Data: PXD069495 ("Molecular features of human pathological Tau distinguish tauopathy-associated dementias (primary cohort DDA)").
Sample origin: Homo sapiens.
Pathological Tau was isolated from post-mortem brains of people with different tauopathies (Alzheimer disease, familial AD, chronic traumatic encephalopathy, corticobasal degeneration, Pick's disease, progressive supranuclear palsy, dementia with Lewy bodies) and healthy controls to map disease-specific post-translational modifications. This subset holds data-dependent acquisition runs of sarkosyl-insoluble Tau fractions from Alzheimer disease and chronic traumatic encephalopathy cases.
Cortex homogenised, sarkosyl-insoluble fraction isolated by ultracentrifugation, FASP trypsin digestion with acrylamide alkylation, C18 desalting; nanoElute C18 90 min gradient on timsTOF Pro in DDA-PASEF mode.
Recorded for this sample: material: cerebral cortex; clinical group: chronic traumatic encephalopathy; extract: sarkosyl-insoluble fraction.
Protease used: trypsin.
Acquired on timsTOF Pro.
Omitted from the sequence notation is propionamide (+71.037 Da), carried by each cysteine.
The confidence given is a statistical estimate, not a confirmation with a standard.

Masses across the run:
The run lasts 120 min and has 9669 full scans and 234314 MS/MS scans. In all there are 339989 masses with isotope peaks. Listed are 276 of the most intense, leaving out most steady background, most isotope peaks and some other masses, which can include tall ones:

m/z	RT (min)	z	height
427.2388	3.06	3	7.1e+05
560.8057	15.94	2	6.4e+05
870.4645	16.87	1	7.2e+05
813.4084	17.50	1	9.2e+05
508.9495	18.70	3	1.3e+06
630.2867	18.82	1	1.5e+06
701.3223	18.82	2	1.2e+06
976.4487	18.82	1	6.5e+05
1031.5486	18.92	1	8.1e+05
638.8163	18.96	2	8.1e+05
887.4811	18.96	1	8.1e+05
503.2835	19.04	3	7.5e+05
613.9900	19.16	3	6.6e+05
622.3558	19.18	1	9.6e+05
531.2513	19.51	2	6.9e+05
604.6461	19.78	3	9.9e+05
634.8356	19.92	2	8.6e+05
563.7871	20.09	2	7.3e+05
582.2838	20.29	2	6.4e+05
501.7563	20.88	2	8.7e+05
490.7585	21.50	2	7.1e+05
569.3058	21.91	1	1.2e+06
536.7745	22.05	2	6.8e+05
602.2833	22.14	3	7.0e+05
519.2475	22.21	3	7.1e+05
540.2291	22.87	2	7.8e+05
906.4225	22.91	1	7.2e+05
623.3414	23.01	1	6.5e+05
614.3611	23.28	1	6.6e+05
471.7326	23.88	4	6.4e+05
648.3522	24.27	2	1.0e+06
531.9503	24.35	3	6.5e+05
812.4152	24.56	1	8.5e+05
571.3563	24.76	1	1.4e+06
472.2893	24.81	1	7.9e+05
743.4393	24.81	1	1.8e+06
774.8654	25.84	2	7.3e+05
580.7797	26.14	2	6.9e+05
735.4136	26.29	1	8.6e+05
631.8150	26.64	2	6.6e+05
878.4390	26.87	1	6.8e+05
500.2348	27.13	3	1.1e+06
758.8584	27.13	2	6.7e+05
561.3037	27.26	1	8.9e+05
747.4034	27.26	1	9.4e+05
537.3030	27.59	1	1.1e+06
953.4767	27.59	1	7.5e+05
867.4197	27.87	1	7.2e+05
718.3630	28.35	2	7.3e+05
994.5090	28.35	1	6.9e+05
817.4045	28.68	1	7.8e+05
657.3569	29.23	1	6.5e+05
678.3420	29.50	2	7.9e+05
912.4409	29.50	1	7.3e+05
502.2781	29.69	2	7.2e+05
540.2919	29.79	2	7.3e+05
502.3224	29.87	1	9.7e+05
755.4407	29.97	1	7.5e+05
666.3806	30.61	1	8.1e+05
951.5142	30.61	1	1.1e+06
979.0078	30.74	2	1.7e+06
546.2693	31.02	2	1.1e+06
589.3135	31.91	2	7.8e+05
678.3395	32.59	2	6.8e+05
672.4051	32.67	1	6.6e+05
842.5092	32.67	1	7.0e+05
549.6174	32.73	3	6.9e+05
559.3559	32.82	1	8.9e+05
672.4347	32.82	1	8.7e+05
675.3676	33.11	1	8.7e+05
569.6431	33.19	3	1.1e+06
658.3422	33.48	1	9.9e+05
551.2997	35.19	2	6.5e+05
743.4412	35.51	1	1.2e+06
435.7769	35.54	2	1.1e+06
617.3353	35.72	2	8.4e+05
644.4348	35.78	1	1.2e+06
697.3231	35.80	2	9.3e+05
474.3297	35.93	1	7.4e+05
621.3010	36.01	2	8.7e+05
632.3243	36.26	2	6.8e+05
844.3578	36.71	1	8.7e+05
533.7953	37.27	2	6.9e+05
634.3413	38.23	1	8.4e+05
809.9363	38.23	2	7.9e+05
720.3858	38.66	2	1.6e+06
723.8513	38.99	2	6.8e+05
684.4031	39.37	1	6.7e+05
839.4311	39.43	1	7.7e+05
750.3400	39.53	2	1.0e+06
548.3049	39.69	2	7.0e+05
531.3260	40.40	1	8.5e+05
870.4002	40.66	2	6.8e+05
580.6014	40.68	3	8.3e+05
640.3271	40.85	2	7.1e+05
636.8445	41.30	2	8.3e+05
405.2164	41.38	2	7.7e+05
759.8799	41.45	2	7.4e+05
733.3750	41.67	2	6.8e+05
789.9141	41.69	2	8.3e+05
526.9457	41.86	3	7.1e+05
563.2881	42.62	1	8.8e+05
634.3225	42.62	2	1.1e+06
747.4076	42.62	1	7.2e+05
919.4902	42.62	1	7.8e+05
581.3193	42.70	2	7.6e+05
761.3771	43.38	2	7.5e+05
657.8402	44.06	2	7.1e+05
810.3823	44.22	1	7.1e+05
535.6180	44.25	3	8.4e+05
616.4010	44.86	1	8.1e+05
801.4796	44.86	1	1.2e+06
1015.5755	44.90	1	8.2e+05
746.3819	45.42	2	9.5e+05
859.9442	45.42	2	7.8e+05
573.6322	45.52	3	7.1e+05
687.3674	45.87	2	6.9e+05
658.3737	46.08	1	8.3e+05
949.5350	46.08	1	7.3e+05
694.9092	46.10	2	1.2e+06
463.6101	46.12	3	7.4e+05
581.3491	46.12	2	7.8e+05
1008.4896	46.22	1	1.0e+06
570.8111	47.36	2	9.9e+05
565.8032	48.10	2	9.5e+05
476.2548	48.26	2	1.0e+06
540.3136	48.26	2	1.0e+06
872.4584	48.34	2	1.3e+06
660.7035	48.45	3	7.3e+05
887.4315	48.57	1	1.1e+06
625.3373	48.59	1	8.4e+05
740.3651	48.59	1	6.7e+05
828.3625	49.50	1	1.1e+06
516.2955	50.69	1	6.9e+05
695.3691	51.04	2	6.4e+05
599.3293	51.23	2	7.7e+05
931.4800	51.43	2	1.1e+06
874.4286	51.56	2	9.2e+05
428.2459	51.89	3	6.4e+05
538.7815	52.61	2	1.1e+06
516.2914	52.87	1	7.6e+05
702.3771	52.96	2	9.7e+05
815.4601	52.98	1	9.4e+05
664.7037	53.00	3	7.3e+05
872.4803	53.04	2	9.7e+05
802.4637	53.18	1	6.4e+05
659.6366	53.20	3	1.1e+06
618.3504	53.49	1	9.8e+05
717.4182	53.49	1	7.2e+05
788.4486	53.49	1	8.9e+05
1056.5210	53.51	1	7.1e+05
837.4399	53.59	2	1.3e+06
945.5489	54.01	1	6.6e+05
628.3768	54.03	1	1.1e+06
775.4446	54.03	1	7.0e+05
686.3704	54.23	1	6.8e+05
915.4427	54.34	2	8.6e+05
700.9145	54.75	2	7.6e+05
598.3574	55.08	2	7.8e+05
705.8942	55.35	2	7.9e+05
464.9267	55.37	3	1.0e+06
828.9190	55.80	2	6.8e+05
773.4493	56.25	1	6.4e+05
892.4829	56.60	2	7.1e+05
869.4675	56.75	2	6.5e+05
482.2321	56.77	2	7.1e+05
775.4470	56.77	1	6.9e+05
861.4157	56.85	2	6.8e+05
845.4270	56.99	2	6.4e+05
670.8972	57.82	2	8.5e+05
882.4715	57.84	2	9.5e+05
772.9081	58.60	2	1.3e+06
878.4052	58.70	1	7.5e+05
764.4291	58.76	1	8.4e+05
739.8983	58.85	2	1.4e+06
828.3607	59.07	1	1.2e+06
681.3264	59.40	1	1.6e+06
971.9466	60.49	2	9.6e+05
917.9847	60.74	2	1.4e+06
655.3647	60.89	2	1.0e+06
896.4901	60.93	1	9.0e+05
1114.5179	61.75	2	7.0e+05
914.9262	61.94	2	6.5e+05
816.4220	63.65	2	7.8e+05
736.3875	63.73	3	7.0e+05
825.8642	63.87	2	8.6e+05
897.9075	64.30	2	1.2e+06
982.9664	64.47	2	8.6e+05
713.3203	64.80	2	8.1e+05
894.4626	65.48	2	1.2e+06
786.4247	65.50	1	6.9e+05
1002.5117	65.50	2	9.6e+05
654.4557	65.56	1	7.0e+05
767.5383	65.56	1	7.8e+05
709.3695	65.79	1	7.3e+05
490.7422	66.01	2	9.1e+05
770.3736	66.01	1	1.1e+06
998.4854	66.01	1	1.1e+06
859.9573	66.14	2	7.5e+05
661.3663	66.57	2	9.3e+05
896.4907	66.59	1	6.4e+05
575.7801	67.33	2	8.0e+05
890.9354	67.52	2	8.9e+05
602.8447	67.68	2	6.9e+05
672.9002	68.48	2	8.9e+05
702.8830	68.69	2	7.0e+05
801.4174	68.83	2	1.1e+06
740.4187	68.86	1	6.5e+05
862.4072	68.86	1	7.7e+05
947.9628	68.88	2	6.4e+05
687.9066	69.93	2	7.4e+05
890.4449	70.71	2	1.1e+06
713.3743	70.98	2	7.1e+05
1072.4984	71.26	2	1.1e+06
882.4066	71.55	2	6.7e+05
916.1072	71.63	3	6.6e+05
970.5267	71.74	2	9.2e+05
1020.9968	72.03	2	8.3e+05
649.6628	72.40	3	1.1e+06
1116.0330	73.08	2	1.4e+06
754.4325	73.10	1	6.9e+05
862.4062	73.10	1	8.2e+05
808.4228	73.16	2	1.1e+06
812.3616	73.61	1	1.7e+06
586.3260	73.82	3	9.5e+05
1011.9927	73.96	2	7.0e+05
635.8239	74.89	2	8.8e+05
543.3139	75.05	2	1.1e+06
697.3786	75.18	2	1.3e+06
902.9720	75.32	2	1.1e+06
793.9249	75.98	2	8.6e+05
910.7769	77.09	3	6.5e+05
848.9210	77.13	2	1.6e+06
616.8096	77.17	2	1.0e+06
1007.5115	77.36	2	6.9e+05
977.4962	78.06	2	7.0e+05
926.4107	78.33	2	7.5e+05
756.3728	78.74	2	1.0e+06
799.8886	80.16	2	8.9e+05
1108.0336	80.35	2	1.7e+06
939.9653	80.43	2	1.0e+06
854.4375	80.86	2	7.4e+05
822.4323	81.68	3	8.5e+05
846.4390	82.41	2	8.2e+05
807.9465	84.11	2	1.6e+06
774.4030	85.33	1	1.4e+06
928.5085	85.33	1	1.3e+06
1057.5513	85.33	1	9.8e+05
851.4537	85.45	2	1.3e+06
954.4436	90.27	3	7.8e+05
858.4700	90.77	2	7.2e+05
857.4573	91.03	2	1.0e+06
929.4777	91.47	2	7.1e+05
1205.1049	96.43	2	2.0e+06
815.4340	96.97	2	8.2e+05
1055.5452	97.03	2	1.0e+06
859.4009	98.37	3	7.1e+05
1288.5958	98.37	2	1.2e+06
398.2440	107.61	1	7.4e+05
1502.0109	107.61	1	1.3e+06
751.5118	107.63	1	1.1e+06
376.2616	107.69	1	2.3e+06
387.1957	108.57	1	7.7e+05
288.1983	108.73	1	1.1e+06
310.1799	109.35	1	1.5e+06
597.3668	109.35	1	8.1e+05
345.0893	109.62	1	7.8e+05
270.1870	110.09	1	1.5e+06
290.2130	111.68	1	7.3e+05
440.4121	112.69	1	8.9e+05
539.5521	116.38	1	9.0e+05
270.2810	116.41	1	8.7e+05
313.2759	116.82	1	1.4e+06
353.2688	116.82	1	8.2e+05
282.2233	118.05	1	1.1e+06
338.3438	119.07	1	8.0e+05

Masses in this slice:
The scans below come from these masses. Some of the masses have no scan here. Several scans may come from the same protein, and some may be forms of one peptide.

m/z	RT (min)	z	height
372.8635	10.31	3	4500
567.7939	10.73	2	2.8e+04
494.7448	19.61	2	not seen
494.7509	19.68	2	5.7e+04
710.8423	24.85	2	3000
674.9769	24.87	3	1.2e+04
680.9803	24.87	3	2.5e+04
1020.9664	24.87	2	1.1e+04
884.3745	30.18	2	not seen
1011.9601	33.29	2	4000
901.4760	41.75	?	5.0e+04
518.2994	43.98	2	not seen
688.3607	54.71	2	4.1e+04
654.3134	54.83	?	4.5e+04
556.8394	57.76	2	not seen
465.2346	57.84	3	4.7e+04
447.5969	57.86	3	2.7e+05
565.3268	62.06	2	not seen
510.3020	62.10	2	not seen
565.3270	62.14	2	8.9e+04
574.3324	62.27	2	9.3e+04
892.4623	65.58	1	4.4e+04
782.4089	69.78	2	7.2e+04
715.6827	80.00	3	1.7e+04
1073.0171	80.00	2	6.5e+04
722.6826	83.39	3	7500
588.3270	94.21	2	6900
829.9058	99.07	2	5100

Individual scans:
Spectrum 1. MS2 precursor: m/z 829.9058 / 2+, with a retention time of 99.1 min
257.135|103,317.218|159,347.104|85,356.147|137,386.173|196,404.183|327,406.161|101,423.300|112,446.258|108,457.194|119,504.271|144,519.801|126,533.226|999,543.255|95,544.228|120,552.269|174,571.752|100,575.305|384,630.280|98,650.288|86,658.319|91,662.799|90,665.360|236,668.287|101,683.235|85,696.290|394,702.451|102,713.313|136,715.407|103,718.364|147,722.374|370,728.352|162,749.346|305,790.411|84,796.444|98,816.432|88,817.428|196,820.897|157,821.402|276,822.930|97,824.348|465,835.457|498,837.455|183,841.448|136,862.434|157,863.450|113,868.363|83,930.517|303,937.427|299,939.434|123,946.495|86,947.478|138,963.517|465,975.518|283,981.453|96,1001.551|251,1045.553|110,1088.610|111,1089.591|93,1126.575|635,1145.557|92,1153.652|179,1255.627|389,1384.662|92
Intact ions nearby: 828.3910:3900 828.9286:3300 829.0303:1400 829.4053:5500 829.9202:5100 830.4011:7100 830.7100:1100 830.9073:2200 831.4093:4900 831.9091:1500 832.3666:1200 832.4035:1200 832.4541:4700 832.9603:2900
Fragment matches:
317.218,y3 +LGK
446.258,y4 +E
575.305,y5 +E
722.374,y6 +F
835.457,y7 +L
963.517,y8 +Q
1126.575,y9 +Y
1255.627,y10 +E
1384.662,y11 +E
404.183,b3 +(+26)-FTE
533.226,b4 +E
696.290,b5 +Y
824.348,b6 +Q
937.427,b7 +L
946.495,y8-NH3
386.173,b3-H2O
820.897,precursor-H2O++
406.161,int. FEE
821.402,precursor-H2O++ isotope
Ranked matches:
  (+26)-FTEEYQLFEELGK, probable, 90%
Protein: Calcium/calmodulin-dependent protein kinase type II subunit alpha (CAMK2A, Q9UQM7)

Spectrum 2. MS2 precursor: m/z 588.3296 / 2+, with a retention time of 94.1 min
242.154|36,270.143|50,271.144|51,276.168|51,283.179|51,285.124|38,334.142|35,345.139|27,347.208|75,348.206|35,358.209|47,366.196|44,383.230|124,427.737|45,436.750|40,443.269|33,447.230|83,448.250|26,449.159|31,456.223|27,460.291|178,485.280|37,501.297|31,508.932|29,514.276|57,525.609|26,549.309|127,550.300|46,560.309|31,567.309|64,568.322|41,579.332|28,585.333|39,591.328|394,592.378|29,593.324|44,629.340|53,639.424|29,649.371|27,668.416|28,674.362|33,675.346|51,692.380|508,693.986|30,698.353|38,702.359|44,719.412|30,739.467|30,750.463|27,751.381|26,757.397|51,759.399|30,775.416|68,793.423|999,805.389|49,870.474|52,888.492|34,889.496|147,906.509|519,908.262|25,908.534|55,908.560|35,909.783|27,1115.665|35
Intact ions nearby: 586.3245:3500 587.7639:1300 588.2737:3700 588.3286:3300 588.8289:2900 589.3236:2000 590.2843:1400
Fragment matches:
276.168,y2 +TR
347.208,y3 +A
460.291,y4 +L
591.328,y5 +M
692.380,y6 +T
793.423,y7 +T
906.509,y8 +L
270.143,b3 +(fo)-GAI
383.230,b4 +L
585.333,b6 +TT
443.269,y4-NH3
674.362,y6-H2O
675.346,y6-NH3
775.416,y7-H2O
888.492,y8-H2O
889.496,y8-NH3
501.297,y9-H2O++
567.309,b6-H2O
698.353,b7-H2O
242.154,a3
579.332,precursor-H2O++
334.142,int. TTM
447.230,int. LTTM
Ranked matches:
  (fo)-GAILTTMLATR, probable, 85%
Protein: Calcium/calmodulin-dependent protein kinase type II subunit alpha (CAMK2A, Q9UQM7) (or a close relative)

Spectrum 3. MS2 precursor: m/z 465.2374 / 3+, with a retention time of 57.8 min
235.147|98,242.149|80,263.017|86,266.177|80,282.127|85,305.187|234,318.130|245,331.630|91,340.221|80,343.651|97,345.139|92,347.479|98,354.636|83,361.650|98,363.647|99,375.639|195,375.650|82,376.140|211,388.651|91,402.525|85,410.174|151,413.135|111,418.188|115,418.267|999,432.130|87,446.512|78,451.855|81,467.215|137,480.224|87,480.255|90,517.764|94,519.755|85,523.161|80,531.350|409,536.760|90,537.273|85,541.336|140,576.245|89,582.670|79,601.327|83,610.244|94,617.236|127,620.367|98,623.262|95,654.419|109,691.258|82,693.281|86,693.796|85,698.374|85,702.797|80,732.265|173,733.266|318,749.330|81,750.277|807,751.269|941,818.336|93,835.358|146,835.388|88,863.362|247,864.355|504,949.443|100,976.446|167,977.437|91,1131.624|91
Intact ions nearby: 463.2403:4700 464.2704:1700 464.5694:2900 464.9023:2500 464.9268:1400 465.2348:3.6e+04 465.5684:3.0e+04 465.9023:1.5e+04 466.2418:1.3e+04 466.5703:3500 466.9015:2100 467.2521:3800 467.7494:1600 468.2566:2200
Fragment matches:
305.187,y3 +ASK
418.267,y4 +L
531.350,y5 +L
266.177,y5++
750.277,b6
375.639,b6++
863.362,b7 +L
976.446,b8 +L
732.265,b6-H2O
536.760,b9-NH3++
835.358,a7
Ranked matches:
  DLKPENLLLASK with an iron(III) ion in place of three protons (+52.911 Da); the site is not settled, uncertain, 40%
Protein: Calcium/calmodulin-dependent protein kinase type II subunit alpha (CAMK2A, Q9UQM7) (or a close relative), if the peptide is right

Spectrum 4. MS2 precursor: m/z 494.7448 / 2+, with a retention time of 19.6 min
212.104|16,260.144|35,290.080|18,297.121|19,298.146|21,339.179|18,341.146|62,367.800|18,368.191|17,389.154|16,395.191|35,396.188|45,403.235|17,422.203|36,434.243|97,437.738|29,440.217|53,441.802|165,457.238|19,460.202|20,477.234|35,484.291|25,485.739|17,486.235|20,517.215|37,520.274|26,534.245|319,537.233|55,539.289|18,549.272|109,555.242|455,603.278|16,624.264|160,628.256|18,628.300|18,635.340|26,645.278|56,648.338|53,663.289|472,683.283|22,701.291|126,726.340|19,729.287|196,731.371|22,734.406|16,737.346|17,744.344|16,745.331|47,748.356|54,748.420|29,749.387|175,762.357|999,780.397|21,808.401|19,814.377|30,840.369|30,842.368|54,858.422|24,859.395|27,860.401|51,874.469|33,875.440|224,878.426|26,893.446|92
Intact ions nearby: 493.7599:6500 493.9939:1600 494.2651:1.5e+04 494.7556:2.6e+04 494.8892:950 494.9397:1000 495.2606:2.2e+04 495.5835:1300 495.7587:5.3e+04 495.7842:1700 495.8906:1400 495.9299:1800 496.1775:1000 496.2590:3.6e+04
Fragment matches:
434.243,y3 +CLK
549.272,y4 +D
648.338,y5 +V
749.387,y6 +T
341.146,b3 +QE(-h2o)T
440.217,b4 +V
555.242,b5 +D
729.287,b6 +C
842.368,b7 +L
731.371,y6-H2O
422.203,b4-H2O
537.233,b5-H2O
212.104,a2
701.291,a6
814.377,a7
485.739,precursor-H2O++
Ranked matches:
  QE(-h2o)TVDCLK, favoured, 75%
Protein: Calcium/calmodulin-dependent protein kinase type II subunit alpha (CAMK2A, Q9UQM7) (or a close relative), if the peptide is right

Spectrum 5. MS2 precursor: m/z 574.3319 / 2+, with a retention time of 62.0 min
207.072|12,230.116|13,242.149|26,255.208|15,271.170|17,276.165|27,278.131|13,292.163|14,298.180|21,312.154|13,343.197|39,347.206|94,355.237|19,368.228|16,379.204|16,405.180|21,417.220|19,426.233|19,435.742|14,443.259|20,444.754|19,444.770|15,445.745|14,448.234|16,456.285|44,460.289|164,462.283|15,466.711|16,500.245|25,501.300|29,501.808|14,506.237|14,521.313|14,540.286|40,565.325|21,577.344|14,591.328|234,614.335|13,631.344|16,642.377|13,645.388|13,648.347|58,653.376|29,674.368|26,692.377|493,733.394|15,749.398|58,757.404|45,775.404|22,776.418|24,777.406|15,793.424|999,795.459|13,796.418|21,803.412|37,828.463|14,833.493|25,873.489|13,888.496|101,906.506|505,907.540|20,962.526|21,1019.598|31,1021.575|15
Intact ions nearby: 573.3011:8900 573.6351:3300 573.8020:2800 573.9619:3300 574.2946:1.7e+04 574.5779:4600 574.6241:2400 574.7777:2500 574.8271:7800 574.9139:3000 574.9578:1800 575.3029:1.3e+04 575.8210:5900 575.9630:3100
Against scan 2, this peptide measures about 28.00 Da lighter. Shared peaks include scan 2's y2, y3, y4, y5, y6, y7 and y8. Moved by the same mass: that scan's b3 to 242.149, b4 to 355.237.
Fragment matches:
276.165,y2 +TR
347.206,y3 +A
460.289,y4 +L
591.328,y5 +M
692.377,y6 +T
793.424,y7 +T
906.506,y8 +L
1019.598,y9 +I
242.149,b3 +GAI
355.237,b4 +L
456.285,b5 +T
443.259,y4-NH3
674.368,y6-H2O
775.404,y7-H2O
888.496,y8-H2O
444.754,y8-H2O++
501.300,y9-H2O++
565.325,precursor-H2O++
417.220,int. TMLA
Ranked matches:
  GAILTTMLATR, secure, 99%
Protein: Calcium/calmodulin-dependent protein kinase type II subunit alpha (CAMK2A, Q9UQM7) (or a close relative)

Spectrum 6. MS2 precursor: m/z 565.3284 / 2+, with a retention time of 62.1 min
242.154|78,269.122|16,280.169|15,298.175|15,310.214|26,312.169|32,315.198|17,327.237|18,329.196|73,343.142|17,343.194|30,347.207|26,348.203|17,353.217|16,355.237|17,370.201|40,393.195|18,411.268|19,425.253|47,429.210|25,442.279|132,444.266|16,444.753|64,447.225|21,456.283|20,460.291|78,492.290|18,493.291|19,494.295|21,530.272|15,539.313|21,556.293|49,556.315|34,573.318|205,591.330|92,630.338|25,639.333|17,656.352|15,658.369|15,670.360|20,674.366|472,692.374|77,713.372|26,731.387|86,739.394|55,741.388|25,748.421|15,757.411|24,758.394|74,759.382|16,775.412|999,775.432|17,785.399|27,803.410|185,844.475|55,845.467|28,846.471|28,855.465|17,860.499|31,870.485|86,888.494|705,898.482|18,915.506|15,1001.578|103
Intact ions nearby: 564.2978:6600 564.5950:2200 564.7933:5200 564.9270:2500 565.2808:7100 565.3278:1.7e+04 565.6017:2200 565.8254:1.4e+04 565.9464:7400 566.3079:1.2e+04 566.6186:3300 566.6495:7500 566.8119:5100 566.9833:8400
Relative to scan 5, the neutral mass is about 18.01 Da lighter. Shared peaks include scan 5's b3, b4 and b5. Moved by the same mass: that scan's y3 to 329.196, y4 to 442.279, y5 to 573.318, y6 to 674.366, y7 to 775.412.
Fragment matches:
329.196,y3 +AT(-h2o)R
442.279,y4 +L
573.318,y5 +M
674.366,y6 +T
775.412,y7 +T
888.494,y8 +L
444.753,y8++
1001.578,y9 +I
242.154,b3 +GAI
355.237,b4 +L
456.283,b5 +T
312.169,y3-NH3
425.253,y4-NH3
556.293,y5-NH3
656.352,y6-H2O
757.411,y7-H2O
758.394,y7-NH3
870.485,y8-H2O
492.290,y9-H2O++
539.313,b6-H2O
670.360,b7-H2O
327.237,a4
556.315,precursor-H2O++
447.225,int. LTTM
Ranked matches:
  GAILTTMLAT(-h2o)R, probable, 85%
Protein: Calcium/calmodulin-dependent protein kinase type II subunit alpha (CAMK2A, Q9UQM7) (or a close relative)

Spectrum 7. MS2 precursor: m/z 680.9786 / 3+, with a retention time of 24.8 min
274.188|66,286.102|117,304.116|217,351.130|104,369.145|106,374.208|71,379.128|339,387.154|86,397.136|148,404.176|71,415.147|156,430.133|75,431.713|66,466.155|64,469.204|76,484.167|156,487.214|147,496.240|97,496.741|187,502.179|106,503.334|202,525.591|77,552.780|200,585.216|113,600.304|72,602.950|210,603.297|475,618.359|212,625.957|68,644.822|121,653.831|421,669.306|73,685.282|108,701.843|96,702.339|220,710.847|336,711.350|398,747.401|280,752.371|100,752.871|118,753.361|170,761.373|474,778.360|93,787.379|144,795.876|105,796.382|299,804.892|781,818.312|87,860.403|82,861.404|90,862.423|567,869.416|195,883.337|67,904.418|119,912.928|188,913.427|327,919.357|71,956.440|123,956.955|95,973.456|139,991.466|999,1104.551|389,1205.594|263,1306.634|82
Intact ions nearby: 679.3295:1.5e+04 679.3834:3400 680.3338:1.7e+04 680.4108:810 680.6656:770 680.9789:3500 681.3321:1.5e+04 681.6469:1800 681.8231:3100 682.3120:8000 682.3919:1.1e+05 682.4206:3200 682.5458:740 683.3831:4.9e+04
Fragment matches:
274.188,y2 +VR
503.334,y4 +TK
618.359,y5 +D
747.401,y6 +E
374.208,y6++
862.423,y7 +D
431.713,y7++
991.466,y8 +E
496.240,y8++
1104.551,y9 +I
552.780,y9++
1205.594,y10 +T
603.297,y10++
1306.634,y11 +T
653.831,y11++
710.847,y12++ +N
761.373,y13++ +T
804.892,y14++ +S
869.416,y15++ +E
912.928,y16++ +S
956.440,y17++ +S
304.116,b3 +ESS
973.456,y8-H2O
644.822,y11-H2O++
701.843,y12-H2O++
702.339,y12-NH3++
752.371,y13-H2O++
752.871,y13-NH3++
795.876,y14-H2O++
796.382,y14-NH3++
860.403,y15-H2O++
904.418,y16-NH3++
286.102,b3-H2O
415.147,b4-H2O
502.179,b5-H2O
818.312,b8-H2O
919.357,b9-H2O
404.176,int. STNT
711.350,y12++ isotope
913.427,y16++ isotope
Ranked matches:
  ESSESTNTTIEDEDTKVR, secure, 99%
Protein: Calcium/calmodulin-dependent protein kinase type II subunit alpha (CAMK2A, Q9UQM7)

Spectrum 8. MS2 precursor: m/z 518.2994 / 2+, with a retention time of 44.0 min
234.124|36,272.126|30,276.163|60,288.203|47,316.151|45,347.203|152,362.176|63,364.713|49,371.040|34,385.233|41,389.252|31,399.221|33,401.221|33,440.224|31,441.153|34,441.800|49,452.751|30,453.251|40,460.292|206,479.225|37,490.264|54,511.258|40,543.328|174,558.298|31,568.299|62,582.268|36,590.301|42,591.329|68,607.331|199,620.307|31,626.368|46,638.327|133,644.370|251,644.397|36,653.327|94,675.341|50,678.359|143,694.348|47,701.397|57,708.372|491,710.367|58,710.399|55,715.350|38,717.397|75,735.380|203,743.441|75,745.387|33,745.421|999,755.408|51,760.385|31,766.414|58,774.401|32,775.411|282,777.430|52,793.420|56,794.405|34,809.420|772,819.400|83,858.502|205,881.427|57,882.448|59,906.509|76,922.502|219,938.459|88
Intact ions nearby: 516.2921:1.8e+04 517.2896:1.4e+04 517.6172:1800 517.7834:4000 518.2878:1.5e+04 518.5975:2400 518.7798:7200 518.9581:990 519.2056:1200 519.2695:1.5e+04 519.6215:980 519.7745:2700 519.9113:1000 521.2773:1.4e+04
Compared with scan 5, this peptide measures about 112.07 Da lighter. Shared peaks include that scan's y2, y3 and y4.
Fragment matches:
276.163,y2 +TR
347.203,y3 +A
460.292,y4 +L
607.331,y5 +M(ox)
708.372,y6 +T
809.420,y7 +T
922.502,y8 +L
543.328,y5-CH4SO
590.301,y5-NH3
644.370,y6-CH4SO
745.421,y7-CH4SO
858.502,y8-CH4SO
452.751,y8-H2O++
558.298,b5-H2O
362.176,int. TM(ox)L
Ranked matches:
  ILTTM(ox)LATR, secure, 99%
Protein: Calcium/calmodulin-dependent protein kinase type II subunit alpha (CAMK2A, Q9UQM7) (or a close relative)

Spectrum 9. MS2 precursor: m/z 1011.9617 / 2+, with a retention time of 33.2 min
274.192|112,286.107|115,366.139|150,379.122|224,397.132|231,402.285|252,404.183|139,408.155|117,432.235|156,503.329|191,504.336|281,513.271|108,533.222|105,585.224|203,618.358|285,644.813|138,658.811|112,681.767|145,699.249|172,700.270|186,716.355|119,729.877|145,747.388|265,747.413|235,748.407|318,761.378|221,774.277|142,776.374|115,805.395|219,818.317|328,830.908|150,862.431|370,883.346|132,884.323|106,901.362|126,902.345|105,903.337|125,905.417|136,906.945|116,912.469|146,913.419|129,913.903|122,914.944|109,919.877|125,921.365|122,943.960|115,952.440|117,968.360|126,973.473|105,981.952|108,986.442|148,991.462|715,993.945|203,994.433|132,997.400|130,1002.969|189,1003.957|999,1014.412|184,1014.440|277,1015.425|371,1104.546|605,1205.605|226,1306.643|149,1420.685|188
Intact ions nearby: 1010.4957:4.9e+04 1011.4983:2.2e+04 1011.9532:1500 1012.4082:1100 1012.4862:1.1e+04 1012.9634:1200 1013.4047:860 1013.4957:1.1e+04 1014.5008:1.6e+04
Against scan 7, this peptide measures about 18.01 Da lighter. Recurring here: scan 7's y5, y6, y7, y8, y9, y10, y11 and y13++. Moved by the same mass: that scan's b3 to 286.107.
Fragment matches:
274.192,y2 +VR
402.285,y3 +K
503.329,y4 +T
618.358,y5 +D
747.388,y6 +E
862.431,y7 +D
991.462,y8 +E
1104.546,y9 +I
1205.605,y10 +T
1306.643,y11 +T
1420.685,y12 +N
761.378,y13++ +T
286.107,b3 +(pyro)-ESS
818.317,b8
973.473,y8-H2O
644.813,y11-H2O++
397.132,b4-H2O
585.224,b6-H2O
699.249,b7-H2O
901.362,b9-H2O
902.345,b9-NH3
1014.440,b10-H2O
1015.425,b10-NH3
1002.969,precursor-H2O++
Ranked matches:
  (pyro)-ESSESTNTTIEDEDTKVR, favoured, 65%
Protein: Calcium/calmodulin-dependent protein kinase type II subunit alpha (CAMK2A, Q9UQM7), if the peptide is right

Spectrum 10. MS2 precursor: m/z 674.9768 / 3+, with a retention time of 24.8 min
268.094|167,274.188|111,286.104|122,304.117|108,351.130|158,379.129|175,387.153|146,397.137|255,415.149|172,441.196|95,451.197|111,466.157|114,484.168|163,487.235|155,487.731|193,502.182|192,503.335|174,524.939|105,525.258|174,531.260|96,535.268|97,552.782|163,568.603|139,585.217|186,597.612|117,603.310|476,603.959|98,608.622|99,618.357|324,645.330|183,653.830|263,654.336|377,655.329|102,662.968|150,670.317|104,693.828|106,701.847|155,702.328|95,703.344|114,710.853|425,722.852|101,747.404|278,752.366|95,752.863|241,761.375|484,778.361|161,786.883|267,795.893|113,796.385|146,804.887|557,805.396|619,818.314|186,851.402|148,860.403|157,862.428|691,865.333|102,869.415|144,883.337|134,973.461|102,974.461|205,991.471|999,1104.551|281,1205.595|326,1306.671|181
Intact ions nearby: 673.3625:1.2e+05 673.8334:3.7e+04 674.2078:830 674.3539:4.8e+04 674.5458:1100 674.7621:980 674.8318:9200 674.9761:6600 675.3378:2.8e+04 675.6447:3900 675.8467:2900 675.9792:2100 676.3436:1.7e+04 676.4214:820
Compared with scan 7, the neutral mass is about 18.01 Da lighter. The peaks in common include scan 7's y9++, y10, y10++, y11++, y12++, y13++, y14++ and y15++. Shifted by that mass: that scan's b3 to 286.104.
Fragment matches:
274.188,y2 +VR
503.335,y4 +TK
618.357,y5 +D
747.404,y6 +E
862.428,y7 +D
991.471,y8 +E
1104.551,y9 +I
552.782,y9++
1205.595,y10 +T
603.310,y10++
1306.671,y11 +T
653.830,y11++
710.853,y12++ +N
761.375,y13++ +T
804.887,y14++ +S
869.415,y15++ +E
286.104,b3 +(pyro)-ESS
415.149,b4 +E
502.182,b5 +S
818.314,b8 +TNT
973.461,y8-H2O
974.461,y8-NH3
487.235,y8-H2O++
487.731,y8-NH3++
701.847,y12-H2O++
702.328,y12-NH3++
752.366,y13-H2O++
752.863,y13-NH3++
795.893,y14-H2O++
796.385,y14-NH3++
860.403,y15-H2O++
268.094,b3-H2O
397.137,b4-H2O
484.168,b5-H2O
585.217,b6-H2O
387.153,a4
304.117,int. SSE
654.336,y11++ isotope
Ranked matches:
  (pyro)-ESSESTNTTIEDEDTKVR, favoured, 70%
Protein: Calcium/calmodulin-dependent protein kinase type II subunit alpha (CAMK2A, Q9UQM7), if the peptide is right

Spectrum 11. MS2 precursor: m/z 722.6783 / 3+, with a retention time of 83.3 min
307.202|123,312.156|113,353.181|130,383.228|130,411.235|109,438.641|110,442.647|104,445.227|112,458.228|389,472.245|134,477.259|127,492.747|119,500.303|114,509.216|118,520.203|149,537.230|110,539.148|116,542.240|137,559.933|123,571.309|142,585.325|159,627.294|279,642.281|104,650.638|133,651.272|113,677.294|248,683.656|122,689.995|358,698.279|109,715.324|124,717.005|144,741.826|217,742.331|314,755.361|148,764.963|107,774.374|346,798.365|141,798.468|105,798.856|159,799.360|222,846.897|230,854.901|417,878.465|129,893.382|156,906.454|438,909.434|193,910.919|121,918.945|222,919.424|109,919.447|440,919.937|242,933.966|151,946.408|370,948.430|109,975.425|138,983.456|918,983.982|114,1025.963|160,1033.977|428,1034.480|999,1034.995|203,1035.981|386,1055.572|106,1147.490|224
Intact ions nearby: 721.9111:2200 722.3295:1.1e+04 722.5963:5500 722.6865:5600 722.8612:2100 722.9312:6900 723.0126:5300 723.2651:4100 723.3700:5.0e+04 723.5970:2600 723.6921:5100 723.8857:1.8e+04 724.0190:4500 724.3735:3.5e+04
Fragment matches:
627.294,y5
774.374,y6 +F
946.408,y8 +GD
1147.490,y10 +SN
741.826,y13++ +E(na)AI
798.365,y14++ +I
854.901,y15++ +L
918.945,y16++ +Q
983.456,y17++ +E
1033.977,y18++ +T
458.228,b4
571.309,b5 +L
906.454,b8 +IE(na)A
312.156,b3-H2O
878.465,a8
717.005,precursor-NH3+++
742.331,y13++ isotope
919.447,y16++ isotope
1034.480,y18++ isotope
Ranked matches:
  VTEQLIEAISNGDFESYTK and a sodium ion in place of a proton (+21.982 Da), position not fixed by the fragments, probable, 90%
Protein: Calcium/calmodulin-dependent protein kinase type II subunit alpha (CAMK2A, Q9UQM7)

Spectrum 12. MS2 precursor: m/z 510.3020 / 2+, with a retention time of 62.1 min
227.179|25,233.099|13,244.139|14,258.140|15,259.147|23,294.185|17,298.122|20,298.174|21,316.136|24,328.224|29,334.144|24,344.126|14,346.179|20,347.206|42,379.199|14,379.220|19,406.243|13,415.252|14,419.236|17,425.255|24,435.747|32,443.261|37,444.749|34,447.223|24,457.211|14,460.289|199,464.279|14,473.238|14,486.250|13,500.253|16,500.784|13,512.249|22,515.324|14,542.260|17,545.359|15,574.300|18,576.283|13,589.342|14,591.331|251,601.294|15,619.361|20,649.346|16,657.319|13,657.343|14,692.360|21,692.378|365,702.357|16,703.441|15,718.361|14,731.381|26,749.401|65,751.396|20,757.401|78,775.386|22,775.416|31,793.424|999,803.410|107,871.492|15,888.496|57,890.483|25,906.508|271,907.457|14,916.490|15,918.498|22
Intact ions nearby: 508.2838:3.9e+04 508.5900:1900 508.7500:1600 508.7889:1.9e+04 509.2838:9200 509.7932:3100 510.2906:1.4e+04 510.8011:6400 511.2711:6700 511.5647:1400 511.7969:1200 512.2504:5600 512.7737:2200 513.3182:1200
Against scan 8, this peptide measures about 15.99 Da lighter. Shared peaks include that scan's y3 and y4. Moved by the same mass: scan 8's y5 to 591.331, y6 to 692.378, y7 to 793.424, y8 to 906.508.
Fragment matches:
347.206,y3 +ATR
460.289,y4 +L
591.331,y5 +M
692.378,y6 +T
793.424,y7 +T
906.508,y8 +L
227.179,b2 +IL
328.224,b3 +T
443.261,y4-NH3
574.300,y5-NH3
775.416,y7-H2O
888.496,y8-H2O
444.749,y8-H2O++
316.136,int. TTM-H2O
334.144,int. TTM
346.179,int. TML
Ranked matches:
  ILTTMLATR, secure, 99%
Protein: Calcium/calmodulin-dependent protein kinase type II subunit alpha (CAMK2A, Q9UQM7) (or a close relative)

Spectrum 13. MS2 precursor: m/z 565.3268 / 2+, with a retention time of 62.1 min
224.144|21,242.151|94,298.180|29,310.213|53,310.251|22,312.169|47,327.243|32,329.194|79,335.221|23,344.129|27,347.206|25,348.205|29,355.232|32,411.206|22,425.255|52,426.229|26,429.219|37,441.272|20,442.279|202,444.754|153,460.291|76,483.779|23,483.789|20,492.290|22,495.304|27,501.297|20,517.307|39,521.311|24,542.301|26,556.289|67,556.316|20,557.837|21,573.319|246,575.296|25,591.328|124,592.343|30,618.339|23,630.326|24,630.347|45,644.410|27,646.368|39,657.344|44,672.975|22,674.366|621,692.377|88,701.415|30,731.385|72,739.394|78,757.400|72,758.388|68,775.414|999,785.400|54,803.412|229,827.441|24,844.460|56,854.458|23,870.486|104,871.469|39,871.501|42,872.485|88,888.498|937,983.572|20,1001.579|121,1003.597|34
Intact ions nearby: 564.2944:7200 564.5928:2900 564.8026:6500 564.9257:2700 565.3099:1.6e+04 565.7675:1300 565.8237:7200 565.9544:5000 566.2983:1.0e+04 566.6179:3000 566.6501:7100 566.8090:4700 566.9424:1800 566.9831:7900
Same neutral mass and time as scan 6, whose y3, y4, y5, y6, y7, y8, y8++ and y9 recur. So it is probably the same peptide, although on its own this scan gives no match.
Fragment matches: no ion series assigned
Ranked matches: unidentified

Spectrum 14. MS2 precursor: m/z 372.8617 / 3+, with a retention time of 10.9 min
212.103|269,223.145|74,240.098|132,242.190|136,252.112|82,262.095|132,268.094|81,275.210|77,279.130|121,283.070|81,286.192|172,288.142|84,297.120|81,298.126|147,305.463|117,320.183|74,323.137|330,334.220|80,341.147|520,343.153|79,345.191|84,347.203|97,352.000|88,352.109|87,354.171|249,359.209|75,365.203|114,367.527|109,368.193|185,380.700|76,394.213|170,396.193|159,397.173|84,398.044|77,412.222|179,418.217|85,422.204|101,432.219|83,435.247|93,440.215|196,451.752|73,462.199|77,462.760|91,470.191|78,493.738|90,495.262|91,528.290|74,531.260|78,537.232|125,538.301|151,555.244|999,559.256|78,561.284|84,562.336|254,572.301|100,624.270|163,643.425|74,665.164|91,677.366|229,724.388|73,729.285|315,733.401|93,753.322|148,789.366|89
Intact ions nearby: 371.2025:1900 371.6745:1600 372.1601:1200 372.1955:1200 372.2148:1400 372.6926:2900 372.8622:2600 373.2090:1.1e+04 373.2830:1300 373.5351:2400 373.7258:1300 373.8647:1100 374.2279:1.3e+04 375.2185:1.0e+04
Fragment matches:
275.210,y2 +KK
562.336,y4 +CL
677.366,y5 +D
341.147,b3 +QET(-h2o)
440.215,b4 +V
555.244,b5 +D
729.285,b6 +C
240.098,b2-H2O
323.137,b3-H2O
422.204,b4-H2O
537.232,b5-H2O
412.222,a4
531.260,int. DCLK
Ranked matches:
  QET(-h2o)VDCLKK, uncertain, 60%
  QE(-h2o)TVDCLKK, outside chance, 30%
Protein: Calcium/calmodulin-dependent protein kinase type II subunit alpha (CAMK2A, Q9UQM7) (or a close relative)

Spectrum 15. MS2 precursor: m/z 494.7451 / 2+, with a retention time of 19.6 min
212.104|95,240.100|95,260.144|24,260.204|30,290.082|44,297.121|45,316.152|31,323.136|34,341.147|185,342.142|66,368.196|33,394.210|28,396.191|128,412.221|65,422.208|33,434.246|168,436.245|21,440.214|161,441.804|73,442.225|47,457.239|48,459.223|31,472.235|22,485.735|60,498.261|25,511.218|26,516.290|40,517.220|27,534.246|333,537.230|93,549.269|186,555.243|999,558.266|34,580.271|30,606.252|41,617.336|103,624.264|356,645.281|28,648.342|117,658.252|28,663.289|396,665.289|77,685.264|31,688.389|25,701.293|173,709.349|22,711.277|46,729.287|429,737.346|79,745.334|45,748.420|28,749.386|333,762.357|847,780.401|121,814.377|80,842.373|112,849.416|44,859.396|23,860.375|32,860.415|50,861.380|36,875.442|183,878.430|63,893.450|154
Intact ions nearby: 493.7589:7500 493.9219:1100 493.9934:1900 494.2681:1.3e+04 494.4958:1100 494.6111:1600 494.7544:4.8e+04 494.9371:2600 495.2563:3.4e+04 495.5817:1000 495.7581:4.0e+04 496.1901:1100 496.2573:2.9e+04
Fragment matches:
434.246,y3 +CLK
549.269,y4 +D
648.342,y5 +V
749.386,y6 +T
860.415,y7 +E(-h2o)
240.100,b2 +QE(-h2o)
341.147,b3 +T
440.214,b4 +V
555.243,b5 +D
729.287,b6 +C
842.373,b7 +L
323.136,b3-H2O
422.208,b4-H2O
537.230,b5-H2O
711.277,b6-H2O
212.104,a2
412.221,a4
701.293,a6
814.377,a7
485.735,precursor-H2O++
290.082,int. DC
316.152,int. TVD
Ranked matches:
  QE(-h2o)TVDCLK, uncertain, 60%
Protein: Calcium/calmodulin-dependent protein kinase type II subunit alpha (CAMK2A, Q9UQM7) (or a close relative), if the peptide is right

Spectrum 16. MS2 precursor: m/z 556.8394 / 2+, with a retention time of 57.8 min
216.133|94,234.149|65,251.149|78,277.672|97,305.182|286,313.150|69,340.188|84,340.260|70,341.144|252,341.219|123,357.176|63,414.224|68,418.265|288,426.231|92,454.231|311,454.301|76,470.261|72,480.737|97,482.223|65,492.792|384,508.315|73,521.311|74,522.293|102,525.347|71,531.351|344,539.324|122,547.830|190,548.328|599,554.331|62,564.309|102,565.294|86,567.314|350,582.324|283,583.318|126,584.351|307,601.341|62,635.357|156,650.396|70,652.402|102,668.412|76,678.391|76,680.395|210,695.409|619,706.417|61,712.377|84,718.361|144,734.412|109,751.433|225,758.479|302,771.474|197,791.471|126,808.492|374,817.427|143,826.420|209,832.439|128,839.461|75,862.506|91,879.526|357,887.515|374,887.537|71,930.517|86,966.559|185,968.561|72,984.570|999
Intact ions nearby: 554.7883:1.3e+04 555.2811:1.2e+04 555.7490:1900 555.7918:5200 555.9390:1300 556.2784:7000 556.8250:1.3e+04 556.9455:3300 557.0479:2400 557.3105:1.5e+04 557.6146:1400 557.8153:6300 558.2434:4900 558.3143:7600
Fragment matches:
234.149,y2 +SK
305.182,y3 +A
418.265,y4 +L
531.351,y5 +L
758.479,y7 +NL
887.515,y8 +E
984.570,y9 +P
492.792,y9++
582.324,b5
695.409,b6 +L
808.492,b7 +L
879.526,b8 +A
966.559,b9 +S
216.133,y2-H2O
564.309,b5-H2O
565.294,b5-NH3
678.391,b6-NH3
791.471,b7-NH3
862.506,b8-NH3
554.331,a5
547.830,precursor-H2O++
548.328,precursor-NH3++
340.260,int. LLL
341.144,int. PEN
341.219,int. NLL
357.176,int. ENL
454.231,int. PENL
454.301,int. NLLL
470.261,int. ENLL
567.314,int. PENLL
680.395,int. PENLLL
Ranked matches:
  KPENLLLASK, secure, 99%
Protein: Calcium/calmodulin-dependent protein kinase type II subunit alpha (CAMK2A, Q9UQM7) (or a close relative)

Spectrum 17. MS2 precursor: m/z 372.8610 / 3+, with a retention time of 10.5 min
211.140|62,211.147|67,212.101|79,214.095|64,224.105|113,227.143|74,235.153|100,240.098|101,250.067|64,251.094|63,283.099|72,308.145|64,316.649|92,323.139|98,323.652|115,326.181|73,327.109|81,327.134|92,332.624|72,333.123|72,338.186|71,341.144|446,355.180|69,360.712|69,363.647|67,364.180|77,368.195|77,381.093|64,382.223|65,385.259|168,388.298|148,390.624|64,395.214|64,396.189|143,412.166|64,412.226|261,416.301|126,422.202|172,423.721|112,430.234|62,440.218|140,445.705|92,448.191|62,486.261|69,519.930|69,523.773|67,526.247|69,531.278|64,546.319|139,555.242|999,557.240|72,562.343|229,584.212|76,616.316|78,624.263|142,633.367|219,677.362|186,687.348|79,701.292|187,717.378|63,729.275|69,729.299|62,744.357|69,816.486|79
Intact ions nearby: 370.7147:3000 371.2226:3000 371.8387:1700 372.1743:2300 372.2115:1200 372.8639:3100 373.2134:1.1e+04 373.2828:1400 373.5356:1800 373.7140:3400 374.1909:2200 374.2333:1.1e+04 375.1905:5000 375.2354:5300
Fragment matches:
388.298,y3 +LKK
562.343,y4 +C
677.362,y5 +D
430.234,y7++ +T(-h2o)V
341.144,b3 +QET(-h2o)
440.218,b4 +V
555.242,b5 +D
729.275,b6 +C
240.098,b2-H2O
323.139,b3-H2O
422.202,b4-H2O
701.292,a6
Ranked matches:
  QET(-h2o)VDCLKK, uncertain, 60%
  QE(-h2o)TVDCLKK, outside chance, 15%
Protein: Calcium/calmodulin-dependent protein kinase type II subunit alpha (CAMK2A, Q9UQM7) (or a close relative), if the peptide is right

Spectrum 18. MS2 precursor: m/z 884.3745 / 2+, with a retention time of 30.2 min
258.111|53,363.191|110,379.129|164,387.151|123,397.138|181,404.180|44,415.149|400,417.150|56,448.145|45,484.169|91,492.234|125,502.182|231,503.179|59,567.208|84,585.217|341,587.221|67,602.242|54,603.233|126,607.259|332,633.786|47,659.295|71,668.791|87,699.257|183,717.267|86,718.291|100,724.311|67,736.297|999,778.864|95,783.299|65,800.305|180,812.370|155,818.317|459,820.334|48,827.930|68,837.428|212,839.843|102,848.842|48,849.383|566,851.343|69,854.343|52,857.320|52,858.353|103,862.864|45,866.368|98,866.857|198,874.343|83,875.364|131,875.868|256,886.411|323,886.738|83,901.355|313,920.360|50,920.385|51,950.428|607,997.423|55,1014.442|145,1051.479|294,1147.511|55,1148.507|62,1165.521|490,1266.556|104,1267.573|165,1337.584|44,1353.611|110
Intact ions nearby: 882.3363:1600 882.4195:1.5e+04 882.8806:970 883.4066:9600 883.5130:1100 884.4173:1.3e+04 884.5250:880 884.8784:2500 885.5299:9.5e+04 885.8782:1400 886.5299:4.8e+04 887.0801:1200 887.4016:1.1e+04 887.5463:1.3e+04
Fragment matches:
363.191,y3 +DTK
492.234,y4 +E
607.259,y5 +D
736.297,y6 +E
849.383,y7 +I
950.428,y8 +T
1051.479,y9 +T
1165.521,y10 +N
1266.556,y11 +T
633.786,y11++
1353.611,y12 +S
415.149,b4
502.182,b5 +S
603.233,b6 +T
717.267,b7 +N
818.317,b8 +T
718.291,y6-H2O
1147.511,y10-H2O
1148.507,y10-NH3
668.791,y12-NH3++
820.334,y15-NH3++
397.138,b4-H2O
484.169,b5-H2O
585.217,b6-H2O
699.257,b7-H2O
800.305,b8-H2O
901.355,b9-H2O
1014.442,b10-H2O
258.111,a3
387.151,a4
875.364,precursor-H2O++
875.868,precursor-NH3++
404.180,int. STNT
Ranked matches:
  (pyro)-ESSESTNTTIEDEDTK, favoured, 70%
Protein: Calcium/calmodulin-dependent protein kinase type II subunit alpha (CAMK2A, Q9UQM7), if the peptide is right

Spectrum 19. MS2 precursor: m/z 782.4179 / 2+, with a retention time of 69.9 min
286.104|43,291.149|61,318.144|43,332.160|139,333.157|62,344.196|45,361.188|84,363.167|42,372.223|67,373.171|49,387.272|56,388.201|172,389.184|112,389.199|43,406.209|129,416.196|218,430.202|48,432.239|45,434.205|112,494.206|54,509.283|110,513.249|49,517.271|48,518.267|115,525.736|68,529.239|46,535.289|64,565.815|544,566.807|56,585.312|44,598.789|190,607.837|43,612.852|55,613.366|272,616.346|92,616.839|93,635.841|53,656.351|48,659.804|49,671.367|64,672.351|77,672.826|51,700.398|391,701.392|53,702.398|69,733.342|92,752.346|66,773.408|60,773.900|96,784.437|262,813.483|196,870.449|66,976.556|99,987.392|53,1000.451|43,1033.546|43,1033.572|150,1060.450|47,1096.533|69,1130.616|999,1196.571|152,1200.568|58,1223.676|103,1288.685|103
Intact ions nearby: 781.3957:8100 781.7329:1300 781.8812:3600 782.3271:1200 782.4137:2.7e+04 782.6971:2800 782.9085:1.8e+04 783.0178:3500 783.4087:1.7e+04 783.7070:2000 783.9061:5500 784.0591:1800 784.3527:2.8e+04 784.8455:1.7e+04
Fragment matches:
387.272,y3 +VLR
613.366,y5 +PE
700.398,y6 +S
813.483,y7 +L
976.556,y8 +Y
1033.572,y9 +G
1130.616,y10 +P
565.815,y10++
616.346,y11++ +T
1288.685,y12 +G
333.157,b4
434.205,b5 +T
635.841,y12-H2O++
671.367,y13-H2O++
416.196,b5-H2O
513.249,b6-H2O
733.342,b8-H2O
406.209,a5
773.408,precursor-H2O++
773.900,precursor-NH3++
318.144,int. PGY
Ranked matches:
  GFAGTPGYLSPEVLR, secure, 99%
Protein: Calcium/calmodulin-dependent protein kinase type II subunit alpha (CAMK2A, Q9UQM7) (or a close relative)

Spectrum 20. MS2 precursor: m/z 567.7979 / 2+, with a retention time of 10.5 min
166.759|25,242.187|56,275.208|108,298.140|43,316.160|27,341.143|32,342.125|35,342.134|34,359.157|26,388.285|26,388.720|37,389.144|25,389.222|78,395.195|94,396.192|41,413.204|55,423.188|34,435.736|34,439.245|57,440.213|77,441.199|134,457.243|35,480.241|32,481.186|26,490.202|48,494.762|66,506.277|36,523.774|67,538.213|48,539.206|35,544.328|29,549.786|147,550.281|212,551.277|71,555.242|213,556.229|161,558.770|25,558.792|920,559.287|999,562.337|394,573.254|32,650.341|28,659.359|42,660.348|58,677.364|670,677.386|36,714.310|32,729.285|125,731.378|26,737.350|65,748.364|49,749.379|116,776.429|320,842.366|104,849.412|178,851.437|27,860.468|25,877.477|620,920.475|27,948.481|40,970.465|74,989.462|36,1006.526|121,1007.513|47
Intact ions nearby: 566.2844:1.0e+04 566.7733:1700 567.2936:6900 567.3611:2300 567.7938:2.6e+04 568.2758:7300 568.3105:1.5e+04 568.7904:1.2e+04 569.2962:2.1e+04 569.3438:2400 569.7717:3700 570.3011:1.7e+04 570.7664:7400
Fragment matches:
275.208,y2 +KK
562.337,y4 +CL
677.364,y5 +D
776.429,y6 +V
388.720,y6++
877.477,y7 +T
439.245,y7++
1006.526,y8 +E
359.157,b3 +QET
573.254,b5 +VD
544.328,y4-H2O
659.359,y5-H2O
494.762,y8-H2O++
341.143,b3-H2O
342.134,b3-NH3
440.213,b4-H2O
441.199,b4-NH3
555.242,b5-H2O
556.229,b5-NH3
729.285,b6-H2O
842.366,b7-H2O
970.465,b8-H2O
558.792,precursor-H2O++
559.287,precursor-NH3++
242.187,int. LK
Ranked matches:
  QETVDCLKK, secure, 99%
Protein: Calcium/calmodulin-dependent protein kinase type II subunit alpha (CAMK2A, Q9UQM7) (or a close relative)

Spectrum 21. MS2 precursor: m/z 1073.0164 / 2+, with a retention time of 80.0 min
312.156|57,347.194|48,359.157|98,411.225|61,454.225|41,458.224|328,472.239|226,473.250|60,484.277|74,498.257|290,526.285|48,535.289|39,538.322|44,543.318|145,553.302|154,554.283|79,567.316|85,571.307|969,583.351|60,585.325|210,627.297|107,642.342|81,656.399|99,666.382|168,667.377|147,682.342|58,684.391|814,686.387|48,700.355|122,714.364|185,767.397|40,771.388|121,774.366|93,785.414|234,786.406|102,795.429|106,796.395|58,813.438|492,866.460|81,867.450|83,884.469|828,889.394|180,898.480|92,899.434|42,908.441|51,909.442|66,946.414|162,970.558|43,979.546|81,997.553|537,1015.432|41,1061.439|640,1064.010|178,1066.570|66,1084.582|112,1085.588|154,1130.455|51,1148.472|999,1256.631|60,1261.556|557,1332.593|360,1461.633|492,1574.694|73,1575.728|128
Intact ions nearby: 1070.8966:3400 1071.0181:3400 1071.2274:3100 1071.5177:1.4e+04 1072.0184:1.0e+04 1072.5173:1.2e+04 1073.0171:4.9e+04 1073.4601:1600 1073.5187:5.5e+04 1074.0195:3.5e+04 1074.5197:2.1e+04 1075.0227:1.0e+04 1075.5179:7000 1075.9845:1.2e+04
Against scan 11, this peptide measures about 20.99 Da lighter. Recurring here: that scan's b4, b5, y5, y6 and y8. Shifted by that mass, divided by the ion's charge: scan 11's y16++ to 908.441.
Fragment matches:
411.225,y3 +YTK
498.257,y4 +S
627.297,y5 +E
774.366,y6 +F
889.394,y7 +D
946.414,y8 +G
1061.439,y9 +N(deam)
1148.472,y10 +S
1261.556,y11 +I
1332.593,y12 +A
1461.633,y13 +E
908.441,y16++ +QLI
458.224,b4
571.307,b5 +L
684.391,b6 +I
813.438,b7 +E
884.469,b8 +A
997.553,b9 +I
1084.582,b10 +S
1256.631,b12 +N(deam)G
1130.455,y10-H2O
899.434,y16-H2O++
312.156,b3-H2O
553.302,b5-H2O
554.283,b5-NH3
666.382,b6-H2O
795.429,b7-H2O
866.460,b8-H2O
867.450,b8-NH3
979.546,b9-H2O
1066.570,b10-H2O
656.399,a6
1064.010,precursor-H2O++
359.157,int. TEQ
472.239,int. TEQL
484.277,int. EQLI
Ranked matches:
  VTEQLIEAISN(deam)GDFESYTK, secure, 99%
Protein: Calcium/calmodulin-dependent protein kinase type II subunit alpha (CAMK2A, Q9UQM7)

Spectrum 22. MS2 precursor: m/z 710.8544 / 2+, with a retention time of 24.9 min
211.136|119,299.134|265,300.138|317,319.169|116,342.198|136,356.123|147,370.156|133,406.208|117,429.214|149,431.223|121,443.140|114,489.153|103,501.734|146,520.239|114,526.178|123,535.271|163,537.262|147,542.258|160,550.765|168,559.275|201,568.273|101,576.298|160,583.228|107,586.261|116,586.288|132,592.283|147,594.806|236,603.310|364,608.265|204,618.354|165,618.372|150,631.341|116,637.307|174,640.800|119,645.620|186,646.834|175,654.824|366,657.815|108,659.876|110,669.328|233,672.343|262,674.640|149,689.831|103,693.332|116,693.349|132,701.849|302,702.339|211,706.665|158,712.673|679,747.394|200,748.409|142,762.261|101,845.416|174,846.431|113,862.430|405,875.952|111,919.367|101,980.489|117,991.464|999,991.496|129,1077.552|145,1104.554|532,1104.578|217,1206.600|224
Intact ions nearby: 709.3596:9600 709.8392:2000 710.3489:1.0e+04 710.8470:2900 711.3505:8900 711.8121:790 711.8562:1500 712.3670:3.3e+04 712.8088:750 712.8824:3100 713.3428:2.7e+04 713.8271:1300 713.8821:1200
Relative to scan 7, this peptide measures about 620.22 Da lighter. The two peak together, so the shorter may have broken off the longer in the ion source. The peaks in common include scan 7's y5, y6, y7, y8, y9 and y10++.
Fragment matches:
618.354,y5
747.394,y6 +E
862.430,y7 +D
991.464,y8 +E
1104.554,y9 +I
603.310,y10++ +T
559.275,b5
845.416,y7-NH3
299.134,b3-H2O
701.849,precursor-H2O++
702.339,precursor-NH3++
Ranked matches:
  NTTIEDEDTKVR, secure, 99%
Protein: Calcium/calmodulin-dependent protein kinase type II subunit alpha (CAMK2A, Q9UQM7)

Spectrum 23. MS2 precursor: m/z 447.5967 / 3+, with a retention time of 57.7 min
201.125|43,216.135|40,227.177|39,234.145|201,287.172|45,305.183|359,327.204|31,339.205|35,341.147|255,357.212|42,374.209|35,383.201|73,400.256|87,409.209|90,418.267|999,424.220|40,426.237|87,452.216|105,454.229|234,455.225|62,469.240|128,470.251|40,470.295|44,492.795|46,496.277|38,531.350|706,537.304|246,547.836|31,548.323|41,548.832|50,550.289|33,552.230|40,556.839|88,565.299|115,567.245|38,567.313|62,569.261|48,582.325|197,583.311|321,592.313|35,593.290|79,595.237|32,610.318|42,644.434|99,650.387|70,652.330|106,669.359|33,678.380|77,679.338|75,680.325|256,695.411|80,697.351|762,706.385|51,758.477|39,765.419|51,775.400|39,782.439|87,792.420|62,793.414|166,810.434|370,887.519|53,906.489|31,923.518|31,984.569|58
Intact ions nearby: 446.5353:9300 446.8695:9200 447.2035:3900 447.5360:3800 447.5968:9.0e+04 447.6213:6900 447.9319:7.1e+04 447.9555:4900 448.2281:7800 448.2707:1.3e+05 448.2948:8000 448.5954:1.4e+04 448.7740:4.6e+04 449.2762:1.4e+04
Against scan 16, this peptide measures about 228.10 Da heavier. Recurring here: scan 16's y2, y3, y4, y5, y7, y8, y9 and y9++. Shifted by that mass: scan 16's b5 to 810.434 (b7 here), b6 to 923.518 (b8 here).
Fragment matches:
234.145,y2 +SK
305.183,y3 +A
418.267,y4 +L
531.350,y5 +L
644.434,y6 +L
758.477,y7 +N
887.519,y8 +E
984.569,y9 +P
492.795,y9++
556.839,y10++ +K
357.212,b3 +DLK
583.311,b5 +PE
697.351,b6 +N
810.434,b7 +L
923.518,b8 +L
216.135,y2-H2O
287.172,y3-H2O
400.256,y4-H2O
547.836,y10-H2O++
548.323,y10-NH3++
339.205,b3-H2O
565.299,b5-H2O
679.338,b6-H2O
680.325,b6-NH3
792.420,b7-H2O
793.414,b7-NH3
906.489,b8-NH3
201.125,a2
669.359,a6
782.439,a7
227.177,int. LL
341.147,int. PEN
454.229,int. PENL
469.240,int. KPEN
567.313,int. PENLL
Ranked matches:
  DLKPENLLLASK, secure, 99%
Protein: Calcium/calmodulin-dependent protein kinase type II subunit alpha (CAMK2A, Q9UQM7) (or a close relative)

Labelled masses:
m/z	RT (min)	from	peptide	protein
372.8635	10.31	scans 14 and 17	QET(-h2o)VDCLKK (uncertain)	CAMK2A (or a close relative), if the peptide is right
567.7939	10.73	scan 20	QETVDCLKK	CAMK2A (or a close relative)
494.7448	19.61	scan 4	QE(-h2o)TVDCLK (uncertain)	CAMK2A (or a close relative), if the peptide is right
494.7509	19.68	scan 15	QE(-h2o)TVDCLK (uncertain)	CAMK2A (or a close relative), if the peptide is right
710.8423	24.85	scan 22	NTTIEDEDTKVR	CAMK2A
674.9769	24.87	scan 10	(pyro)-ESSESTNTTIEDEDTKVR (uncertain)	CAMK2A, if the peptide is right
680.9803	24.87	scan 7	ESSESTNTTIEDEDTKVR	CAMK2A
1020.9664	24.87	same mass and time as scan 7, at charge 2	ESSESTNTTIEDEDTKVR	CAMK2A
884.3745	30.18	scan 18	(pyro)-ESSESTNTTIEDEDTK (uncertain)	CAMK2A, if the peptide is right
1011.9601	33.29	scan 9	(pyro)-ESSESTNTTIEDEDTKVR (uncertain)	CAMK2A, if the peptide is right
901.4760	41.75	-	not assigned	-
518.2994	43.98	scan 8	ILTTM(ox)LATR	CAMK2A (or a close relative)
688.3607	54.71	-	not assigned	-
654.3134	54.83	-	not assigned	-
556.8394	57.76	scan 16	KPENLLLASK	CAMK2A (or a close relative)
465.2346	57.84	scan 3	DLKPENLLLASK plus an iron(III) ion in place of three protons (+52.911 Da), site not determined (only a guess)	CAMK2A (or a close relative), if the peptide is right
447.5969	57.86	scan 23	DLKPENLLLASK	CAMK2A (or a close relative)
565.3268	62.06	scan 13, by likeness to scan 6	GAILTTMLAT(-h2o)R	CAMK2A (or a close relative)
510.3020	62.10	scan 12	ILTTMLATR	CAMK2A (or a close relative)
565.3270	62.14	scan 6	GAILTTMLAT(-h2o)R	CAMK2A (or a close relative)
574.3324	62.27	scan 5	GAILTTMLATR	CAMK2A (or a close relative)
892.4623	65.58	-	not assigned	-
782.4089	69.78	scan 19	GFAGTPGYLSPEVLR	CAMK2A (or a close relative)
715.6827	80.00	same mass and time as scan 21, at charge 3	VTEQLIEAISN(deam)GDFESYTK	CAMK2A
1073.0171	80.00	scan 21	VTEQLIEAISN(deam)GDFESYTK	CAMK2A
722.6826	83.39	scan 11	VTEQLIEAISNGDFESYTK with a sodium ion in place of a proton (+21.982 Da); the site is not settled	CAMK2A
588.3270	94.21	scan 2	(fo)-GAILTTMLATR	CAMK2A (or a close relative)
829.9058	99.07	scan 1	(+26)-FTEEYQLFEELGK	CAMK2A

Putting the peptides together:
- Scans 1, 2, 5, 6, 7, 8, 11, 12, 14, 16, 19, 20, 21, 22 and 23: 10 peptides of Calcium/calmodulin-dependent protein kinase type II subunit alpha (CAMK2A, Q9UQM7). These scans cover residues 9-21, 135-146, 172-186, 284-292, 301-311, 329-346 and 353-371 of its 478 residues. 6 of the peptides could also come from a close relative. Scans 3, 4, 9, 10, 15, 17 and 18 may belong here too.